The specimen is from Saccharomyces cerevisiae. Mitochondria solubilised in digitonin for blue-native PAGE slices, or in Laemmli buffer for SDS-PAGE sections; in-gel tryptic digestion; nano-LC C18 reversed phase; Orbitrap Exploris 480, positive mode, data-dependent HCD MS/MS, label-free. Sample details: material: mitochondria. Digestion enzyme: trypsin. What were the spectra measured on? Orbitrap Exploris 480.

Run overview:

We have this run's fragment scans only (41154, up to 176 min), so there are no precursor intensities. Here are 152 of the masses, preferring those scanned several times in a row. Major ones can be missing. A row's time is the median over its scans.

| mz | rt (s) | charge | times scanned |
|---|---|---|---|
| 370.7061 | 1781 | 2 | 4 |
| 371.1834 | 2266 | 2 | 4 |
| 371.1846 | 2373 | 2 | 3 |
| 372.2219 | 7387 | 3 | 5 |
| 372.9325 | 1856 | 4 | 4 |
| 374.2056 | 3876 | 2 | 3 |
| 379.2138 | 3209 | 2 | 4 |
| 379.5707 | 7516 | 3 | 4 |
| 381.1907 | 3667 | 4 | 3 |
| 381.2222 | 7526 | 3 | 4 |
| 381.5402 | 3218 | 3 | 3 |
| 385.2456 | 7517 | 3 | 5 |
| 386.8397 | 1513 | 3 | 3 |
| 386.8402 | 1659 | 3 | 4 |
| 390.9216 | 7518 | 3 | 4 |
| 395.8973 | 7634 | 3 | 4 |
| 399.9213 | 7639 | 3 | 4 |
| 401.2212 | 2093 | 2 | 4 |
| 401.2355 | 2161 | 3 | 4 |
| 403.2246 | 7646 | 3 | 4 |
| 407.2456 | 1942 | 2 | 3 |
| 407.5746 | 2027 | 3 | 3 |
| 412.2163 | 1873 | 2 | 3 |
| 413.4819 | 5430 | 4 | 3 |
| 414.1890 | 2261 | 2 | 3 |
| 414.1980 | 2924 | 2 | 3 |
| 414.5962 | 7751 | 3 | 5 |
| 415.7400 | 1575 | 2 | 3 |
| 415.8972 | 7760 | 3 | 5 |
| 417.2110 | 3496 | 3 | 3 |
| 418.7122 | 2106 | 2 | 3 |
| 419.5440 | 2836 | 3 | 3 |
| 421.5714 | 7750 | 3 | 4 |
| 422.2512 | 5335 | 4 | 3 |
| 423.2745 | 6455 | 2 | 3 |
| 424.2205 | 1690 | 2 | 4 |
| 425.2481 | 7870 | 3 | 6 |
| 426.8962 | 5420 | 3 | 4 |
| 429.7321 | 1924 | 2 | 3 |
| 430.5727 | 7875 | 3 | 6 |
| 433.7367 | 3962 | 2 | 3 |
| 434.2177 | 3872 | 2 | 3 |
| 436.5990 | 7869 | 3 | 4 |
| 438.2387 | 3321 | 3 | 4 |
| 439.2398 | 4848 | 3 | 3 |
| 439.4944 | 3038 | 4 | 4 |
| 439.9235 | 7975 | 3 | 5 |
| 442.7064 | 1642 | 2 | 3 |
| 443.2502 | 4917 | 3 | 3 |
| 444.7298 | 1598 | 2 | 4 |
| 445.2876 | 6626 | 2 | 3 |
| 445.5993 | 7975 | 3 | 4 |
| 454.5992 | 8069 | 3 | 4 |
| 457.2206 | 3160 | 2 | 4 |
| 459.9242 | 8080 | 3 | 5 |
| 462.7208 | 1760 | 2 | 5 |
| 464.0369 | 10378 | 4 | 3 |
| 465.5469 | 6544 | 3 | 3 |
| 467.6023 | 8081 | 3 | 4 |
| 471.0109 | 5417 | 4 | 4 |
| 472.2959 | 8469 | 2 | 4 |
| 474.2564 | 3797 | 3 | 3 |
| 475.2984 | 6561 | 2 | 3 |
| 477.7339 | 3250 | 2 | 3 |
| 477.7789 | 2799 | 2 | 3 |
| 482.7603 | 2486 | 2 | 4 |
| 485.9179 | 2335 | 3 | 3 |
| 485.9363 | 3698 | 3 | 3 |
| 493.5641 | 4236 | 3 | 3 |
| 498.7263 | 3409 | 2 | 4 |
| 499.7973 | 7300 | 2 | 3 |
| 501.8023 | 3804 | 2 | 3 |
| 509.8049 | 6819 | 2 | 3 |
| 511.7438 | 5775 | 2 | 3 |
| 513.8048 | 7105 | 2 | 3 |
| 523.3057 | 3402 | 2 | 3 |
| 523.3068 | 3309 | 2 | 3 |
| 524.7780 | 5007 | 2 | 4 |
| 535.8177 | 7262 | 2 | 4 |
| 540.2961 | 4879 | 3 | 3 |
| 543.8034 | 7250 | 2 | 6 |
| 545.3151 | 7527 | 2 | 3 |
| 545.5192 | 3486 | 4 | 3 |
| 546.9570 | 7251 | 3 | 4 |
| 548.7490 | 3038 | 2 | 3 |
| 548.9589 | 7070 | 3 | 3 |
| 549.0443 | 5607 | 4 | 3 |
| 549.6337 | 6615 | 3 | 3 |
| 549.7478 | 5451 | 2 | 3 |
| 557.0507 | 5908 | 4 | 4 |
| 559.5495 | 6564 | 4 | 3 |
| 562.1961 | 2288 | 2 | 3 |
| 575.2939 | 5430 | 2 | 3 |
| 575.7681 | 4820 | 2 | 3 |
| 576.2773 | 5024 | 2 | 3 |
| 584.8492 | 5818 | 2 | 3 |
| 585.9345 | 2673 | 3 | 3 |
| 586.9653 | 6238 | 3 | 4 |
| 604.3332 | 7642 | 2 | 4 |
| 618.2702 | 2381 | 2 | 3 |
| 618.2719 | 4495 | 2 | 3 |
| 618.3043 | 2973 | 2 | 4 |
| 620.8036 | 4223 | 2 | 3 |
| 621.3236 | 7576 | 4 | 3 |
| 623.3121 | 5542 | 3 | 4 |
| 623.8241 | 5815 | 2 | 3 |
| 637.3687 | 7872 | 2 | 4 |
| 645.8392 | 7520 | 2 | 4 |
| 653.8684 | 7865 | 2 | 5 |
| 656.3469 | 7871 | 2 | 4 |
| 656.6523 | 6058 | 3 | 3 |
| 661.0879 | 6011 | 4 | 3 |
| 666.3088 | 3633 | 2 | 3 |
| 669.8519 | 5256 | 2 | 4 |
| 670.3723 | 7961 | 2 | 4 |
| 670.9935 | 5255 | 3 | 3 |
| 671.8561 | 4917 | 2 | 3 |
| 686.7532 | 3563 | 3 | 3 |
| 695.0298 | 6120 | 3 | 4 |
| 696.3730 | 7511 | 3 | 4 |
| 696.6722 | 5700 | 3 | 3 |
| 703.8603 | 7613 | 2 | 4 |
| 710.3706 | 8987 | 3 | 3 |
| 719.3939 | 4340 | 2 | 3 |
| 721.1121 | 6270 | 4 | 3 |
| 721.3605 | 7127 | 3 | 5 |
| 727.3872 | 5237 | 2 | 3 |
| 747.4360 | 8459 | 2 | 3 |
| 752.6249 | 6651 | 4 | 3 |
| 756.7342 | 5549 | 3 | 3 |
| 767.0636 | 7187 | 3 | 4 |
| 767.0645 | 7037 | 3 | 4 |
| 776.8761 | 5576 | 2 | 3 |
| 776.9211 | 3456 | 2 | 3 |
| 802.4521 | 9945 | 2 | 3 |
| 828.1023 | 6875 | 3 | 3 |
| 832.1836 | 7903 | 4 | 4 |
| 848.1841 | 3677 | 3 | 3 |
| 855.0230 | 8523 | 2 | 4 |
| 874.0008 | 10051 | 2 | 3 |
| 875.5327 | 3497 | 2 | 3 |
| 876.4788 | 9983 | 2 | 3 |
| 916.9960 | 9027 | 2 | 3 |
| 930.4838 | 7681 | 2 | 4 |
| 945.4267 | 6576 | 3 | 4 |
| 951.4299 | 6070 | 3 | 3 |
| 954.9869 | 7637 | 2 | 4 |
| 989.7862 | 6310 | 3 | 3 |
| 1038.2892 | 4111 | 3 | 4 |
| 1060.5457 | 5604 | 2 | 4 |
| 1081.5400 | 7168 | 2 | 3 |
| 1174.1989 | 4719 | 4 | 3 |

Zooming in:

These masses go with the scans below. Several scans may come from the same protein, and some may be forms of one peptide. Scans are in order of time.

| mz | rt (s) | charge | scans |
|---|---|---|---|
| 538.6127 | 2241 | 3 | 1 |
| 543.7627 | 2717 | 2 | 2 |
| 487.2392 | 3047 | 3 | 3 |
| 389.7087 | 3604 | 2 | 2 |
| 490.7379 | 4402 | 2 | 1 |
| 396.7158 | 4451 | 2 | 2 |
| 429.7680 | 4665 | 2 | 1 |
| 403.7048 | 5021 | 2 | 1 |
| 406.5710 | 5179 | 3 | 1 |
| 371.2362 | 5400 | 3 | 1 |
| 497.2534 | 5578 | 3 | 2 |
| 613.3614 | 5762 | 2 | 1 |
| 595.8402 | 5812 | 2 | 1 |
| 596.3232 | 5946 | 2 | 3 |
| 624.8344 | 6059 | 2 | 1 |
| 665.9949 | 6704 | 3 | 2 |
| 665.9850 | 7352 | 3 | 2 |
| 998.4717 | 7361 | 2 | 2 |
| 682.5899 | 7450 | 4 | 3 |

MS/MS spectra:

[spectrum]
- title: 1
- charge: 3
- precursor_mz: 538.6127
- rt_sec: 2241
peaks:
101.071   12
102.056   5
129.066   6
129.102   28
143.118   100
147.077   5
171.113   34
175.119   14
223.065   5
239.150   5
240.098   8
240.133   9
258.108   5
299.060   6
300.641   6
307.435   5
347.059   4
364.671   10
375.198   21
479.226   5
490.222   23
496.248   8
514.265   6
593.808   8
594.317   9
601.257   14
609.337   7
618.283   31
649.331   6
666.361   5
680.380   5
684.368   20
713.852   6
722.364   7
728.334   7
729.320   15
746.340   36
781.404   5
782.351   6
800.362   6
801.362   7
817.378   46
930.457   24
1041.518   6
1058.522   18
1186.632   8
Interpretation: AVEQKQIAQQDAER
Probability: 0.99
Lower-ranked matches: nothing close
Source protein: Prohibitin-1 (PHB1, P40961)
Assigned peaks: imm Q 101.071, imm E 102.056, a(2) 143.118, b(2) 171.113, y(1) 175.119, internal EQ-H2O 240.098, internal EQ 258.108, y(5)-H2O(2+) 300.641, y(6)-H2O(2+) 364.671, y(3) 375.198, y(4) 490.222, internal EQKQ 514.265, y(10)(2+) 593.808, y(5)-NH3 601.257, y(5) 618.283, y(11)-NH3(2+) 649.331, b(6)-H2O 666.361, b(6) 684.368, y(12)-NH3(2+) 713.852, y(12)(2+) 722.364, y(6)-H2O 728.334, y(6)-NH3 729.320, y(6) 746.340, y(7)-NH3 800.362, y(7) 817.378, y(8) 930.457, y(9) 1058.522, y(10) 1186.632

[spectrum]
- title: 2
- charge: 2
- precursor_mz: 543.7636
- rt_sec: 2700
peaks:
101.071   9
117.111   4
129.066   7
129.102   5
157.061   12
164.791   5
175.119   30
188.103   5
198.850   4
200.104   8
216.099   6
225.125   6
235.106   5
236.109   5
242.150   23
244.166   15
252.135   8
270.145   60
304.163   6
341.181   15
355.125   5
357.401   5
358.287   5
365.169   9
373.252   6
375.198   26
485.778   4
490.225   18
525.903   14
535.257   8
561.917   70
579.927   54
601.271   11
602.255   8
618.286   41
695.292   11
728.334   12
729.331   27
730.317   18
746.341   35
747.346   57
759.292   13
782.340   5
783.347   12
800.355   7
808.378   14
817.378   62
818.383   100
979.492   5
Relative to scan 1, this peptide measures about 527.30 Da lighter. The peaks in common include that scan's y(1), y(3), y(4), y(5), y(6) and y(7). Moved by the same mass: scan 1's b(6) to 157.061 (b(1) here).
Interpretation: [Formyl]-QIAQQDAER
Probability: 0.90
Lower-ranked matches: nothing close
Source protein: Prohibitin-1 (PHB1, P40961)
Assigned peaks: imm Q 101.071, a(1) 129.066, b(1) 157.061, y(1) 175.119, internal AQ 200.104, a(2) 242.150, b(2)-H2O 252.135, b(2) 270.145, y(2) 304.163, b(3) 341.181, y(3) 375.198, y(4) 490.225, y(5) 618.286, y(6)-H2O 728.334, y(6) 746.341, y(7)-NH3 800.355, y(7) 817.378

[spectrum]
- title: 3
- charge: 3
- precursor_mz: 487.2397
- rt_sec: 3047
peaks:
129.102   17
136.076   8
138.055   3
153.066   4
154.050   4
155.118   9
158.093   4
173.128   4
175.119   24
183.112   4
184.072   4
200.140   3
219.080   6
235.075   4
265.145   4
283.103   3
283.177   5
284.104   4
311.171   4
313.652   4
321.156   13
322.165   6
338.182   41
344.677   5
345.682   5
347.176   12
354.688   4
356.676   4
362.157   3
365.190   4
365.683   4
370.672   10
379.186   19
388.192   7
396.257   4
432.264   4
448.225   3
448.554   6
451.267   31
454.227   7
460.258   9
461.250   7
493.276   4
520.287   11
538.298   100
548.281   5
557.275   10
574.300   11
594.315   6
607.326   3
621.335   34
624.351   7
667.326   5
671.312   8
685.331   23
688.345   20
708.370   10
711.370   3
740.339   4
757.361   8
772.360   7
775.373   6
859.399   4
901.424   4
Interpretation: KAM[Oxidation]LNNSM[Oxidation]SLYR
Probability: 0.99
Lower-ranked matches: nothing close
Source protein: Succinate dehydrogenase [ubiquinone] iron-sulfur subunit, mitochondrial (SDH2, P21801)
Assigned peaks: imm Y 136.076, y(1)-NH3 158.093, y(1) 175.119, b(2)-NH3 183.112, b(2) 200.140, internal AM[Oxidation] 219.080, internal SM[Oxidation] 235.075, b(3)-CH4SO 283.177, y(2)-NH3 321.156, y(2) 338.182, b(6)(2+) 344.677, b(3) 347.176, b(7)-H2O(2+) 379.186, b(7)(2+) 388.192, b(4)-CH4SO 396.257, a(4) 432.264, y(3) 451.267, b(4) 460.258, y(4)-H2O 520.287, y(4) 538.298, y(9)(2+) 557.275, b(5) 574.300, y(5)-CH4SO 621.335, y(5)-H2O 667.326, b(6)-NH3 671.312, y(5) 685.331, b(6) 688.345, y(6)-CH4SO 708.370, b(7)-H2O 757.361, y(6) 772.360, b(7) 775.373

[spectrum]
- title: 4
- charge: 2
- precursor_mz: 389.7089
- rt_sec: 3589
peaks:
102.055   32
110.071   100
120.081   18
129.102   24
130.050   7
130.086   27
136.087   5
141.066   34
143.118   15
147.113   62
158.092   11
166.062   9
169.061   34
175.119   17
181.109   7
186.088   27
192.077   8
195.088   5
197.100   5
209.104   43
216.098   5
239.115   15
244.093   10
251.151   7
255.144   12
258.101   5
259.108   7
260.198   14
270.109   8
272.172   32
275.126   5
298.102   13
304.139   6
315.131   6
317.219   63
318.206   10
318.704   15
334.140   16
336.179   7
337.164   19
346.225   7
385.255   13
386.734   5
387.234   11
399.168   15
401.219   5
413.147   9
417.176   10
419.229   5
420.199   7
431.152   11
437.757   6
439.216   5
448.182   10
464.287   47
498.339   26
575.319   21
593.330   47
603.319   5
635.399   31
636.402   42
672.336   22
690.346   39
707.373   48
Interpretation: ANEFGIK
Probability: 0.99
Lower-ranked matches: nothing close
Source protein: Prohibitin-1 (PHB1, P40961)
Assigned peaks: imm E 102.055, imm F 120.081, y(1)-H2O 129.102, y(1)-NH3 130.086, y(1) 147.113, a(2) 158.092, b(2)-NH3 169.061, b(2) 186.088, y(2) 260.198, b(3)-NH3 298.102, b(3) 315.131, y(3) 317.219, internal EFG 334.140, internal NEFG 448.182, y(4) 464.287, y(5)-H2O 575.319, y(5) 593.330, y(6)-NH3 690.346, y(6) 707.373
Further peaks fit a co-eluting peptide: AHQTELTHHLLPR (4+, m/z 388.96): y(1) 175.119, b(2) 209.104, y(2) 272.172, b(3) 337.164, y(3) 385.255, y(4) 498.339, y(5) 635.399

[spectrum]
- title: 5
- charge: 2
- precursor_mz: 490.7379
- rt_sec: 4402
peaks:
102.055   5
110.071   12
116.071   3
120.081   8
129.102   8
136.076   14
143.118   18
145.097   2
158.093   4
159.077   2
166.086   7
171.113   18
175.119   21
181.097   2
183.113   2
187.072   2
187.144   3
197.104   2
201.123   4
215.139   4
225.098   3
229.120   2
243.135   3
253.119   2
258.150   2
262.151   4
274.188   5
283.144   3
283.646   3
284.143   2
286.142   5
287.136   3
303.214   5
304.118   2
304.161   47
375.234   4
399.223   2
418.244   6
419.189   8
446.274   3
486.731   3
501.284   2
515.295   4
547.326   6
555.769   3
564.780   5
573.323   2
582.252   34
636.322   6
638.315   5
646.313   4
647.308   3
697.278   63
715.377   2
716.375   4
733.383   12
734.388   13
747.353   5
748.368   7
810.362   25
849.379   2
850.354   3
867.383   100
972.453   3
Interpretation: LGLDYDER
Probability: 0.99
Lower-ranked matches: nothing close
Source protein: Prohibitin-1 (PHB1, P40961)
Assigned peaks: imm E 102.055, imm Y 136.076, a(2) 143.118, y(1)-NH3 158.093, b(2) 171.113, y(1) 175.119, internal LD-CO 201.123, internal LD 229.120, internal GLD 286.142, y(2)-NH3 287.136, y(2) 304.161, b(4) 399.223, y(3) 419.189, y(4) 582.252, y(5) 697.278, y(6) 810.362, y(7)-H2O 849.379, y(7)-NH3 850.354, y(7) 867.383

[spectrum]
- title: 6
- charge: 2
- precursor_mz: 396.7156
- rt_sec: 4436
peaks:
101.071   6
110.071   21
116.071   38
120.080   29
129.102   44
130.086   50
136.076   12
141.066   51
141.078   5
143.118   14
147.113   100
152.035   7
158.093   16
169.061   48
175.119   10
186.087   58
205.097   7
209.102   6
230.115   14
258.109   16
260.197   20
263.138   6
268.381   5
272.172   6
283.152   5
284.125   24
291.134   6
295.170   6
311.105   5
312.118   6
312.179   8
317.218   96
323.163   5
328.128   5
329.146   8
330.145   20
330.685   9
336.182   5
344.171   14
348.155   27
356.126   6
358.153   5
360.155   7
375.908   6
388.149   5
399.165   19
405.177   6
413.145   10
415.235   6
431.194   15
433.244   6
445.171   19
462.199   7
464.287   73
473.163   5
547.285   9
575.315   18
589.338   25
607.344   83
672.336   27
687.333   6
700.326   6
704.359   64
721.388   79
Compared with scan 4, the neutral mass is about 14.01 Da heavier. The peaks in common include scan 4's b(2), y(1), y(2), y(3) and y(4). Shifted by that mass: scan 4's b(3) to 329.146, y(5) to 607.344, y(6) to 721.388.
Interpretation: ANE[Methyl]FGIK
Probability: 0.90
Lower-ranked matches: nothing close
Source protein: Prohibitin-1 (PHB1, P40961)
Assigned peaks: imm F 120.080, y(1)-H2O 129.102, y(1)-NH3 130.086, y(1) 147.113, a(2) 158.093, b(2)-NH3 169.061, b(2) 186.087, internal FG 205.097, internal NE[Methyl]-CO 230.115, internal NE[Methyl] 258.109, y(2) 260.197, internal E[Methyl]F-CO 263.138, internal E[Methyl]F 291.134, y(5)-H2O(2+) 295.170, b(3)-NH3 312.118, y(3) 317.218, b(3) 329.146, internal E[Methyl]FG-H2O 330.145, internal E[Methyl]FG 348.155, internal NE[Methyl]F 405.177, internal NE[Methyl]FG 462.199, y(4) 464.287, y(5)-H2O 589.338, y(5) 607.344, y(6)-NH3 704.359, y(6) 721.388

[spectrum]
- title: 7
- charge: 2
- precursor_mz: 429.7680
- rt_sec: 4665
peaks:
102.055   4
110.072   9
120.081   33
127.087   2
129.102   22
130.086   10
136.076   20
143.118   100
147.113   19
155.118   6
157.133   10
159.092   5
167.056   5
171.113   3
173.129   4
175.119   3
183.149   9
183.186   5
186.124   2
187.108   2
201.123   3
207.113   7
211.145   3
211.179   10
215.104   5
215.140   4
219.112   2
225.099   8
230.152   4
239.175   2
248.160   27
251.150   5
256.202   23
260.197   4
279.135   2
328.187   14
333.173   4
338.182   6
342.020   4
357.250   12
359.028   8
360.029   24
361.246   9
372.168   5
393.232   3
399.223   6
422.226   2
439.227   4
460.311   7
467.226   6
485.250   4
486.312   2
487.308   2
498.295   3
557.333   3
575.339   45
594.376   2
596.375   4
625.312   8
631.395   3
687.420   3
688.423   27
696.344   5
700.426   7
Interpretation: [Carbamidomethyl]-LIDVITK
Probability: 0.85
Lower-ranked matches: nothing close
Source protein: Prohibitin-1 (PHB1, P40961) (or a close relative)
Assigned peaks: y(1)-H2O 129.102, y(1)-NH3 130.086, a(1) 143.118, y(1) 147.113, b(1) 171.113, internal DV-CO 187.108, internal DV 215.104, internal IT 215.140, y(2)-H2O 230.152, y(2) 248.160, a(2) 256.202, internal IDV 328.187, y(3) 361.246, b(3) 399.223, y(4) 460.311, b(4) 498.295, y(5)-H2O 557.333, y(5) 575.339, y(6) 688.423

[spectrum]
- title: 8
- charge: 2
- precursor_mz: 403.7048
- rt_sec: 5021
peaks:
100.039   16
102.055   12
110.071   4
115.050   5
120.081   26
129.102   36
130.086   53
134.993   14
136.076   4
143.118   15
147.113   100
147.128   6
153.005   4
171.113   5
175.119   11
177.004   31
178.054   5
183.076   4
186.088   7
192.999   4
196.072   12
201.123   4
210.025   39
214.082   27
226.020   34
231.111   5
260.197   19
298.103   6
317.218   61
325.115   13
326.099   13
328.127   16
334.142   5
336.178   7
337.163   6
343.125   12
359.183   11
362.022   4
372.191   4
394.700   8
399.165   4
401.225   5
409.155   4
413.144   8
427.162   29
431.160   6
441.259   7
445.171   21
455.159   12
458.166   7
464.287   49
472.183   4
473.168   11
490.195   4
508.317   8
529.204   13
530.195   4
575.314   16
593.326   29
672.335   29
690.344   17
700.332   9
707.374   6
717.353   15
Relative to scan 4, the neutral mass is about 27.99 Da heavier. Recurring here: that scan's y(1), y(2), y(3), y(4), y(5) and y(6). Moved by the same mass: scan 4's b(2) to 214.082, b(3) to 343.125.
Interpretation: [Formyl]-ANEFGIK
Probability: 0.85
Lower-ranked matches: nothing close
Source protein: Prohibitin-1 (PHB1, P40961)
Assigned peaks: b(1) 100.039, imm E 102.055, imm F 120.081, y(1)-H2O 129.102, y(1)-NH3 130.086, internal GI-CO 143.118, y(1) 147.113, internal GI 171.113, a(2) 186.088, b(2)-H2O 196.072, b(2) 214.082, y(2) 260.197, y(3) 317.218, b(3)-H2O 325.115, b(3)-NH3 326.099, internal EFG 334.142, b(3) 343.125, prec-H2O(2+) 394.700, y(4) 464.287, b(4)-H2O 472.183, b(4)-NH3 473.168, b(4) 490.195, b(5)-H2O 529.204, y(5)-H2O 575.314, y(5) 593.326, y(6)-NH3 690.344, y(6) 707.374

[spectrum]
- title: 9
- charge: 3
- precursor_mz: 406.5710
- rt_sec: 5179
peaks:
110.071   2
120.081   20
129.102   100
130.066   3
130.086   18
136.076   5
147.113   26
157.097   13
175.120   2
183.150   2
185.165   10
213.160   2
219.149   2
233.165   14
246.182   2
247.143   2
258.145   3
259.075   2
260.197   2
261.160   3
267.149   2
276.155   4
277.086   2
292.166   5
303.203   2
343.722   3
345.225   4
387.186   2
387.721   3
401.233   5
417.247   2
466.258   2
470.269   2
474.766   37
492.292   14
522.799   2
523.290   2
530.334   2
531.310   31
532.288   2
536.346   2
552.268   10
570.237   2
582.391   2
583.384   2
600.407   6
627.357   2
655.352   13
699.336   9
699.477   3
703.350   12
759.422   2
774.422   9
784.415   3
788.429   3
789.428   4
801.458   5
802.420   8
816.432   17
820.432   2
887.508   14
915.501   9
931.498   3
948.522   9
Interpretation: GVIFDRINGVK
Probability: 0.99
Lower-ranked matches: nothing close
Source protein: Prohibitin-1 (PHB1, P40961)
Assigned peaks: imm F 120.081, a(2) 129.102, y(1)-NH3 130.086, y(1) 147.113, b(2) 157.097, internal VI-CO 185.165, internal VI 213.160, internal IF-CO 233.165, y(2) 246.182, internal IF 261.160, y(3) 303.203, y(6)(2+) 343.722, b(7)(2+) 401.233, b(4) 417.247, y(8)-NH3(2+) 466.258, y(8)(2+) 474.766, y(9)-NH3(2+) 522.799, y(5) 530.334, y(9)(2+) 531.310, internal IFDR 532.288, b(7) 801.458, a(8) 887.508, b(8) 915.501, y(8)-NH3 931.498, y(8) 948.522

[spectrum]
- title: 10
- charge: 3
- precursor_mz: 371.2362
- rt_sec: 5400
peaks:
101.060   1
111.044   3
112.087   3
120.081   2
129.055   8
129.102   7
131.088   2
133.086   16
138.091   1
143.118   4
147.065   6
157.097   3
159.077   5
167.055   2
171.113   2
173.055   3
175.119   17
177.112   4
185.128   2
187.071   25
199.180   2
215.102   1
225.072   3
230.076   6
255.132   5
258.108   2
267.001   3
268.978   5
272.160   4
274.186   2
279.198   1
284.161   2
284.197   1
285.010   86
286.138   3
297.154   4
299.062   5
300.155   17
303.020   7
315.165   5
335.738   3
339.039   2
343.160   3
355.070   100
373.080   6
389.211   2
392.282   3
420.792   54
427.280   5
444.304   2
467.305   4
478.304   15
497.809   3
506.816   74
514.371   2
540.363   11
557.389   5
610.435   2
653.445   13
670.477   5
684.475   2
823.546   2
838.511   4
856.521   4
Interpretation: VGDGLLLIRR
Probability: 0.99
Lower-ranked matches: nothing close
Source protein: Prohibitin-1 (PHB1, P40961)
Assigned peaks: imm R-NH3 112.087, a(2) 129.102, b(2) 157.097, y(1) 175.119, internal GDG 230.076, y(4)(2+) 279.198, internal GLL 284.197, internal DGL 286.138, y(5)(2+) 335.738, internal GDGL 343.160, y(6)(2+) 392.282, y(7)(2+) 420.792, y(3)-NH3 427.280, y(3) 444.304, y(8)(2+) 478.304, y(9)-H2O(2+) 497.809, y(9)(2+) 506.816, y(4)-NH3 540.363, y(4) 557.389, y(5)-NH3 653.445, y(5) 670.477, y(7)-NH3 823.546

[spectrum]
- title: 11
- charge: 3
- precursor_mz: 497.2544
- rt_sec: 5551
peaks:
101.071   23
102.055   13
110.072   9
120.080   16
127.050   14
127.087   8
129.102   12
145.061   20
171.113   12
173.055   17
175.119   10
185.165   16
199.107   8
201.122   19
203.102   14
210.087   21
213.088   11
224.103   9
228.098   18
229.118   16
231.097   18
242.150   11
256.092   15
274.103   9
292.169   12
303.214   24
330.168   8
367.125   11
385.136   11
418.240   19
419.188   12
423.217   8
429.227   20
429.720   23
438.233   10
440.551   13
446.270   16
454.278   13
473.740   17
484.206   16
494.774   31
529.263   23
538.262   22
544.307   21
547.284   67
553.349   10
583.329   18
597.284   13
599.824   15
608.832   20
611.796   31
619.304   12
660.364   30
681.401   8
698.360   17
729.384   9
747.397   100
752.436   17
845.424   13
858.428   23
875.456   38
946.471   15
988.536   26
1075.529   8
Interpretation: DGTEVLQSIEDRK
Probability: 0.99
Lower-ranked matches: nothing close
Source protein: Succinate dehydrogenase [ubiquinone] iron-sulfur subunit, mitochondrial (SDH2, P21801)
Assigned peaks: imm Q 101.071, imm E 102.055, y(1)-H2O 129.102, a(2) 145.061, b(2) 173.055, internal SI 201.122, internal TE-CO 203.102, internal TE-H2O 213.088, internal EV 229.118, internal TE 231.097, internal LQ 242.150, b(3)-H2O 256.092, b(3) 274.103, y(2) 303.214, internal TEV 330.168, b(4)-H2O 385.136, y(3) 418.240, y(7)-H2O(2+) 429.227, y(7)-NH3(2+) 429.720, y(7)(2+) 438.233, b(5)-H2O 484.206, y(8)(2+) 494.774, y(9)(2+) 544.307, y(4) 547.284, b(6)-H2O 597.284, y(10)-H2O(2+) 599.824, y(10)(2+) 608.832, y(5) 660.364, y(6)-H2O 729.384, y(6) 747.397, y(7)-NH3 858.428, y(7) 875.456, y(8) 988.536

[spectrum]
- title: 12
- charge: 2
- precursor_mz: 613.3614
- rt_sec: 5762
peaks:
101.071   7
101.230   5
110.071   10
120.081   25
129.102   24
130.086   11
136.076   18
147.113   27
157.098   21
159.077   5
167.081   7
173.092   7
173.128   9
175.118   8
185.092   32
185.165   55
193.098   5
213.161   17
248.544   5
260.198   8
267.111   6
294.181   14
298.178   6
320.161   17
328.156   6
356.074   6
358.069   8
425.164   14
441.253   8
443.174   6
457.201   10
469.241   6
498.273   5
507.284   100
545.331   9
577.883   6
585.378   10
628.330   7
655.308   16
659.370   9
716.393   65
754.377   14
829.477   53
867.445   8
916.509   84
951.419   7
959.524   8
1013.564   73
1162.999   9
Interpretation: VLPSIGNE[Carbamidomethyl]VLK
Probability: 0.90
Lower-ranked matches: nothing close
Source protein: Prohibitin-1 (PHB1, P40961)
Assigned peaks: y(1)-H2O 129.102, y(1)-NH3 130.086, y(1) 147.113, internal PS-CO 157.098, internal PS-H2O 167.081, internal PS 185.092, a(2) 185.165, b(2) 213.161, y(2) 260.198, internal LPS 298.178, internal GNE[Carbamidomethyl]V 457.201, internal PSIGN 469.241, y(9)-H2O(2+) 498.273, y(9)(2+) 507.284, y(4) 545.331, internal PSIGNE[Carbamidomethyl] 655.308, y(5) 659.370, y(6) 716.393, y(7) 829.477, b(8) 867.445, y(8) 916.509, y(9) 1013.564

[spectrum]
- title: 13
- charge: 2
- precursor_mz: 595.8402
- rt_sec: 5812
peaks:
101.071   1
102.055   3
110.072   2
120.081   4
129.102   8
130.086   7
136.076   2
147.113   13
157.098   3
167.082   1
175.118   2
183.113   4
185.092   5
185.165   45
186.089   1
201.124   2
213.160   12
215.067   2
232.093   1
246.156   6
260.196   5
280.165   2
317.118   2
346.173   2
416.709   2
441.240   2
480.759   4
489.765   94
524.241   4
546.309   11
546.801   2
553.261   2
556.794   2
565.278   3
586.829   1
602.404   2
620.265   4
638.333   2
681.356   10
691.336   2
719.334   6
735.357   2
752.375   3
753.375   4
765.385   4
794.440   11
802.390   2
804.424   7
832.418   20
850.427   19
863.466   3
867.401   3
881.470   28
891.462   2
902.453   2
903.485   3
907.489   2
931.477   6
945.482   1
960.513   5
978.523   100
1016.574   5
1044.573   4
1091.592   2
Compared with scan 12, the neutral mass is about 35.04 Da lighter. The peaks in common include scan 12's b(2), y(1) and y(2). Moved by the same mass: scan 12's b(8) to 832.418, y(6) to 681.356, y(7) to 794.440, y(8) to 881.470, y(9) to 978.523.
Interpretation: VLPSIGNEVLK plus a sodium ion in place of a proton (+21.982 Da), site not determined
Probability: 0.90
Lower-ranked matches: nothing close
Source protein: Prohibitin-1 (PHB1, P40961)
Assigned peaks: y(1)-H2O 129.102, y(1)-NH3 130.086, y(1) 147.113, internal PS-CO 157.098, internal PS-H2O 167.082, internal SI-H2O 183.113, internal PS 185.092, a(2) 185.165, internal SI 201.124, b(2) 213.160, y(2) 260.196, y(8)(2+) 441.240, y(9)-H2O(2+) 480.759, y(9)(2+) 489.765, y(10)(2+) 546.309, internal PSIGNE[Cation:Na] 620.265, y(6) 681.356, y(7) 794.440, a(8) 804.424, b(8) 832.418, y(8)-H2O 863.466, y(8) 881.470, b(9) 931.477, y(9)-H2O 960.513, y(9) 978.523, a(10) 1016.574, b(10) 1044.573

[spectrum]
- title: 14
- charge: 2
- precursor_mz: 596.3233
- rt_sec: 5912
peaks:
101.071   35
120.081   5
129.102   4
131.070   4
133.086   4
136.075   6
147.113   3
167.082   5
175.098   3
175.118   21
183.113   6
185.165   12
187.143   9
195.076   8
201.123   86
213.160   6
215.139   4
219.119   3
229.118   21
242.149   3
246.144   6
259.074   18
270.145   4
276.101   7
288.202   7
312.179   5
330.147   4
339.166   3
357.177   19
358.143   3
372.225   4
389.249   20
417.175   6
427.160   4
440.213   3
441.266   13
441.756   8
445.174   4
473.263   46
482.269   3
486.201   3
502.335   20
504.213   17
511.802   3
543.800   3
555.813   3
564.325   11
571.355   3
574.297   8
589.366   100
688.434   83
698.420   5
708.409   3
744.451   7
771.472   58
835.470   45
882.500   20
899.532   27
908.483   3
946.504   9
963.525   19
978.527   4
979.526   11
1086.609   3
Interpretation: DLQM[Oxidation]VSLTLR
Probability: 0.99
Lower-ranked matches: nothing close
Source protein: Prohibitin-1 (PHB1, P40961)
Assigned peaks: imm Q 101.071, y(1) 175.118, internal LT-CO 187.143, a(2) 201.123, internal LT 215.139, b(2) 229.118, internal LQ 242.149, internal QM[Oxidation] 276.101, y(2) 288.202, b(3)-H2O 339.166, b(3) 357.177, y(3)-NH3 372.225, y(3) 389.249, b(4)-CH4SO 440.213, y(8)-H2O(2+) 473.263, y(8)(2+) 482.269, b(4)-H2O 486.201, y(4) 502.335, b(4) 504.213, prec-CH4SO(2+) 564.325, y(5)-H2O 571.355, y(5) 589.366, y(6) 688.434, y(7)-CH4SO 771.472, y(7) 835.470, y(8)-CH4SO 899.532, y(8)-NH3 946.504, y(8) 963.525

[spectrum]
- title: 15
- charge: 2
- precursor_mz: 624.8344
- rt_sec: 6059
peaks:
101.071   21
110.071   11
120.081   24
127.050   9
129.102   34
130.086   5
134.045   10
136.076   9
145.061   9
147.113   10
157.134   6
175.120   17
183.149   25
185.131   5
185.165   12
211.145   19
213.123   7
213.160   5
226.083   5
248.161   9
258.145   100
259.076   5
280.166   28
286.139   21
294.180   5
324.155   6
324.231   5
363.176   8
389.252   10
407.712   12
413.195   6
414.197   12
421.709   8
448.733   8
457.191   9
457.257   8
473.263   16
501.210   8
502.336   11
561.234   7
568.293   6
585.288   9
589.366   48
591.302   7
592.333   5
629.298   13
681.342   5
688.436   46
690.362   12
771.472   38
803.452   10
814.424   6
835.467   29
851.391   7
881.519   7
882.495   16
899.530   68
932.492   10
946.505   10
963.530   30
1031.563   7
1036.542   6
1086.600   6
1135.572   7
Interpretation: D[Carbamidomethyl]LQM[Oxidation]VSLTLR
Probability: 0.40
Lower-ranked matches: [Carbamidomethyl]-DLQM[Oxidation]VSLTLR (prob. 0.30)
Localization is not certain.
Source protein: Prohibitin-1 (PHB1, P40961), if the peptide is right
Assigned peaks (top candidate): imm Q 101.071, a(1) 145.061, y(1) 175.120, a(2) 258.145, b(2) 286.139, y(3) 389.252, b(3) 414.197, y(8)-H2O(2+) 473.263, y(4) 502.336, b(4) 561.234, y(5) 589.366, y(6) 688.436, y(7)-CH4SO 771.472, y(7) 835.467, y(8)-CH4SO 899.530, y(8)-NH3 946.505, y(8) 963.530

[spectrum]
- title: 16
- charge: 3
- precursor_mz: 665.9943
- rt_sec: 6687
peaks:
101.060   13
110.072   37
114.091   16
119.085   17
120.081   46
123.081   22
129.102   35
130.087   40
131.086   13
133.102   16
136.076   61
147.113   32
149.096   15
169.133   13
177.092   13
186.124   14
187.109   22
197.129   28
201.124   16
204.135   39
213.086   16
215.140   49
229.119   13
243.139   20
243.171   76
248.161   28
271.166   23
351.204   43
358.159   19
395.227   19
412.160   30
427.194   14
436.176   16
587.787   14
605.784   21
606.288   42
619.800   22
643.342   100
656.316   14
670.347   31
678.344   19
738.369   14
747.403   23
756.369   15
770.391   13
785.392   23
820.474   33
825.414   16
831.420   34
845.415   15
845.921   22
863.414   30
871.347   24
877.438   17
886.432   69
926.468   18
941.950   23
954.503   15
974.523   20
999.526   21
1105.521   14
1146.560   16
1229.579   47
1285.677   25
Interpretation: unknown

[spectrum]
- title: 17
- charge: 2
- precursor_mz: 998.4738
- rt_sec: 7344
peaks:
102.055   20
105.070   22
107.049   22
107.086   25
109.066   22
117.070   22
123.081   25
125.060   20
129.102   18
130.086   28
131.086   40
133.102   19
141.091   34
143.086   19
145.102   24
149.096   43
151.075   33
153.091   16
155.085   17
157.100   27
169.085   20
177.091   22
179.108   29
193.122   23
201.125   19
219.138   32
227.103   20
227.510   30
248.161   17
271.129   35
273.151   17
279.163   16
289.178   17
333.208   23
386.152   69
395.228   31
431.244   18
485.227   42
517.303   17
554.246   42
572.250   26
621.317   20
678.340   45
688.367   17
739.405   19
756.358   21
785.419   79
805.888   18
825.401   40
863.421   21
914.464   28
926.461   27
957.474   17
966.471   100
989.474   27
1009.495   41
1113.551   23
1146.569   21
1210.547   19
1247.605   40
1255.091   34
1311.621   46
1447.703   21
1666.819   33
Interpretation: [Formyl]-LEDVSITHM[Oxidation]TFGPEFTK
Probability: 0.85
Lower-ranked matches: nothing close
Source protein: Prohibitin-1 (PHB1, P40961)
Assigned peaks: imm E 102.055, y(1)-H2O 129.102, y(1)-NH3 130.086, y(2) 248.161, b(2) 271.129, b(3) 386.152, y(3) 395.228, b(4) 485.227, b(5)-H2O 554.246, b(5) 572.250, y(5) 621.317, y(6) 678.340, y(13)(2+) 756.358, y(14)(2+) 805.888, y(7) 825.401, y(15)(2+) 863.421, y(8) 926.461, prec-CH4SO(2+) 966.471, prec-H2O(2+) 989.474, y(9)-CH4SO 1009.495, y(10) 1210.547, y(11) 1311.621, y(13)-CH4SO 1447.703

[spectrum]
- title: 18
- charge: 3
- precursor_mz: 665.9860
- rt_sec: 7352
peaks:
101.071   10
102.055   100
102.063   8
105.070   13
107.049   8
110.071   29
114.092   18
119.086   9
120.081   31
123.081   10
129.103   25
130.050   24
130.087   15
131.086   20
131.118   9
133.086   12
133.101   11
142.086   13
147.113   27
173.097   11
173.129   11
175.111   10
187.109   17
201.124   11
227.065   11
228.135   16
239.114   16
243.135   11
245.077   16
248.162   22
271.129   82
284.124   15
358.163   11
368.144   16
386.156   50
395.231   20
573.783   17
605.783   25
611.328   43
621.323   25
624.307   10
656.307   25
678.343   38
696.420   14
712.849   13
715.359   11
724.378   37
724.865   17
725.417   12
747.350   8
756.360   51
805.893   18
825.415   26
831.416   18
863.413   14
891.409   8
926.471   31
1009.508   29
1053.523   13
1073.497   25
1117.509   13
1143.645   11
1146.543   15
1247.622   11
The same neutral mass as scan 17, at another charge and at about the same time. The peaks in common include scan 17's y(3), y(5), y(6), y(7), y(8), y(13)(2+), y(14)(2+) and y(15)(2+).
Interpretation: [Formyl]-LEDVSITHM[Oxidation]TFGPEFTK
Probability: 0.75
Lower-ranked matches: nothing close
Source protein: Prohibitin-1 (PHB1, P40961), if the peptide is right
Assigned peaks: imm E 102.055, imm H 110.071, a(1) 114.092, imm F 120.081, y(1)-H2O 129.103, y(1)-NH3 130.087, b(1) 142.086, y(1) 147.113, internal SI-CO 173.129, internal VS 187.109, internal SI 201.124, internal ED-H2O 227.065, internal TH 239.114, a(2) 243.135, internal ED 245.077, y(2) 248.162, b(2) 271.129, internal GPE 284.124, a(3) 358.163, b(3)-H2O 368.144, b(3) 386.156, y(3) 395.231, y(10)-CH4SO(2+) 573.783, y(10)(2+) 605.783, y(5) 621.323, y(11)-CH4SO(2+) 624.307, y(11)(2+) 656.307, y(6) 678.343, y(12)(2+) 712.849, y(13)-H2O(2+) 747.350, y(13)(2+) 756.360, y(14)(2+) 805.893, y(7) 825.415, y(15)-CH4SO(2+) 831.416, y(15)(2+) 863.413, y(8) 926.471, y(9) 1073.497

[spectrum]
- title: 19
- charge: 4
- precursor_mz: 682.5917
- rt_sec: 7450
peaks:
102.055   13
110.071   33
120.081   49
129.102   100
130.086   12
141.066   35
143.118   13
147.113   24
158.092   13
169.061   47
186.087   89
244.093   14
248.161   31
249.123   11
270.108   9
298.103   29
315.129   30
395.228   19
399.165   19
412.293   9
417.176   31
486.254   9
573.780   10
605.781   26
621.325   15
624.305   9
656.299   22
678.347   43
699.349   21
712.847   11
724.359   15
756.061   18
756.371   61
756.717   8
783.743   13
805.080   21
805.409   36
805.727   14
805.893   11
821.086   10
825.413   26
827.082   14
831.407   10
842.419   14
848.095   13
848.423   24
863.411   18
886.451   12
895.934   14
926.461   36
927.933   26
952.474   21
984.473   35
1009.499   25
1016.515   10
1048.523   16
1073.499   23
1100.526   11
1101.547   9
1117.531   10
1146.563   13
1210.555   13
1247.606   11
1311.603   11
Compared with scan 17, the neutral mass is about 731.40 Da heavier. Shared peaks include scan 17's y(6), y(7), y(8), y(10), y(11), y(13)(2+), y(14)(2+) and y(15)(2+).
Interpretation: ANEFGIKLEDVSITHM[Oxidation]TFGPEFTK
Probability: 0.99
Lower-ranked matches: nothing close
Source protein: Prohibitin-1 (PHB1, P40961)
Assigned peaks: imm E 102.055, imm H 110.071, imm F 120.081, y(1)-H2O 129.102, y(1)-NH3 130.086, y(1) 147.113, a(2) 158.092, b(2)-NH3 169.061, b(2) 186.087, internal NE 244.093, y(2) 248.161, internal TF 249.123, b(3)-NH3 298.103, b(3) 315.129, y(3) 395.228, internal GIKL 412.293, internal KLED 486.254, y(10)-CH4SO(2+) 573.780, y(10)(2+) 605.781, y(5) 621.325, y(11)-CH4SO(2+) 624.305, y(11)(2+) 656.299, y(6) 678.347, y(18)(3+) 699.349, y(12)(2+) 712.847, y(13)-CH4SO(2+) 724.359, y(13)(2+) 756.371, y(21)(3+) 805.080, y(21)(3+) 13C 805.409, y(14)(2+) 805.893, y(7) 825.413, y(15)-CH4SO(2+) 831.407, y(22)(3+) 848.095, y(22)(3+) 13C 848.423, y(15)(2+) 863.411, y(16)-CH4SO(2+) 895.934, y(8) 926.461, y(16)(2+) 927.933, y(17)-CH4SO(2+) 952.474, y(17)(2+) 984.473, y(9)-CH4SO 1009.499, y(18)-CH4SO(2+) 1016.515, y(18)(2+) 1048.523, y(9) 1073.499, b(10)-NH3 1100.526, y(10)-CH4SO 1146.563, y(10) 1210.555, y(11)-CH4SO 1247.606, y(11) 1311.603

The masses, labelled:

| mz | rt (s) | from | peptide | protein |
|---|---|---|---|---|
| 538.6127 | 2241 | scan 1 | AVEQKQIAQQDAER | PHB1 |
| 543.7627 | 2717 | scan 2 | [Formyl]-QIAQQDAER | PHB1 |
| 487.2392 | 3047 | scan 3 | KAM[Oxidation]LNNSM[Oxidation]SLYR | SDH2 |
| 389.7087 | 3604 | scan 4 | ANEFGIK | PHB1 |
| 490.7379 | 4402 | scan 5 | LGLDYDER | PHB1 |
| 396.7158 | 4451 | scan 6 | ANE[Methyl]FGIK | PHB1 |
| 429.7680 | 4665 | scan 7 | [Carbamidomethyl]-LIDVITK | PHB1 (or a close relative) |
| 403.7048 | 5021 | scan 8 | [Formyl]-ANEFGIK | PHB1 |
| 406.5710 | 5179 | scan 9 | GVIFDRINGVK | PHB1 |
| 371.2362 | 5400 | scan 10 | VGDGLLLIRR | PHB1 |
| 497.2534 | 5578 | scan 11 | DGTEVLQSIEDRK | SDH2 |
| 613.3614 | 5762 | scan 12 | VLPSIGNE[Carbamidomethyl]VLK | PHB1 |
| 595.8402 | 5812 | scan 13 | VLPSIGNEVLK and a sodium ion in place of a proton (+21.982 Da), position not fixed by the fragments | PHB1 |
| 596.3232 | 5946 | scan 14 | DLQM[Oxidation]VSLTLR | PHB1 |
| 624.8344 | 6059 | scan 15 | D[Carbamidomethyl]LQM[Oxidation]VSLTLR (only a guess) | PHB1, if the peptide is right |
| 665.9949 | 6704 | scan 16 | unknown | - |
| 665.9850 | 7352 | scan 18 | [Formyl]-LEDVSITHM[Oxidation]TFGPEFTK (uncertain) | PHB1, if the peptide is right |
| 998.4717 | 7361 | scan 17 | [Formyl]-LEDVSITHM[Oxidation]TFGPEFTK | PHB1 |
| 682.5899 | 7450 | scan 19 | ANEFGIKLEDVSITHM[Oxidation]TFGPEFTK | PHB1 |

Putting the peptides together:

- Scans 1, 2, 4, 5, 6, 7, 8, 9, 10, 12, 13, 14, 17 and 19: 11 peptides of Prohibitin-1 (PHB1, P40961). These scans cover residues 7-13, 38-48, 86-95, 112-130, 160-197 and 233-242 of its 287 residues. 1 of the peptides could also come from a close relative. Scans 15 and 18 may belong here too.
- Scans 3 and 11: 2 peptides of Succinate dehydrogenase [ubiquinone] iron-sulfur subunit, mitochondrial (SDH2, P21801). These scans cover residues 159-171 and 224-235 of its 266 residues.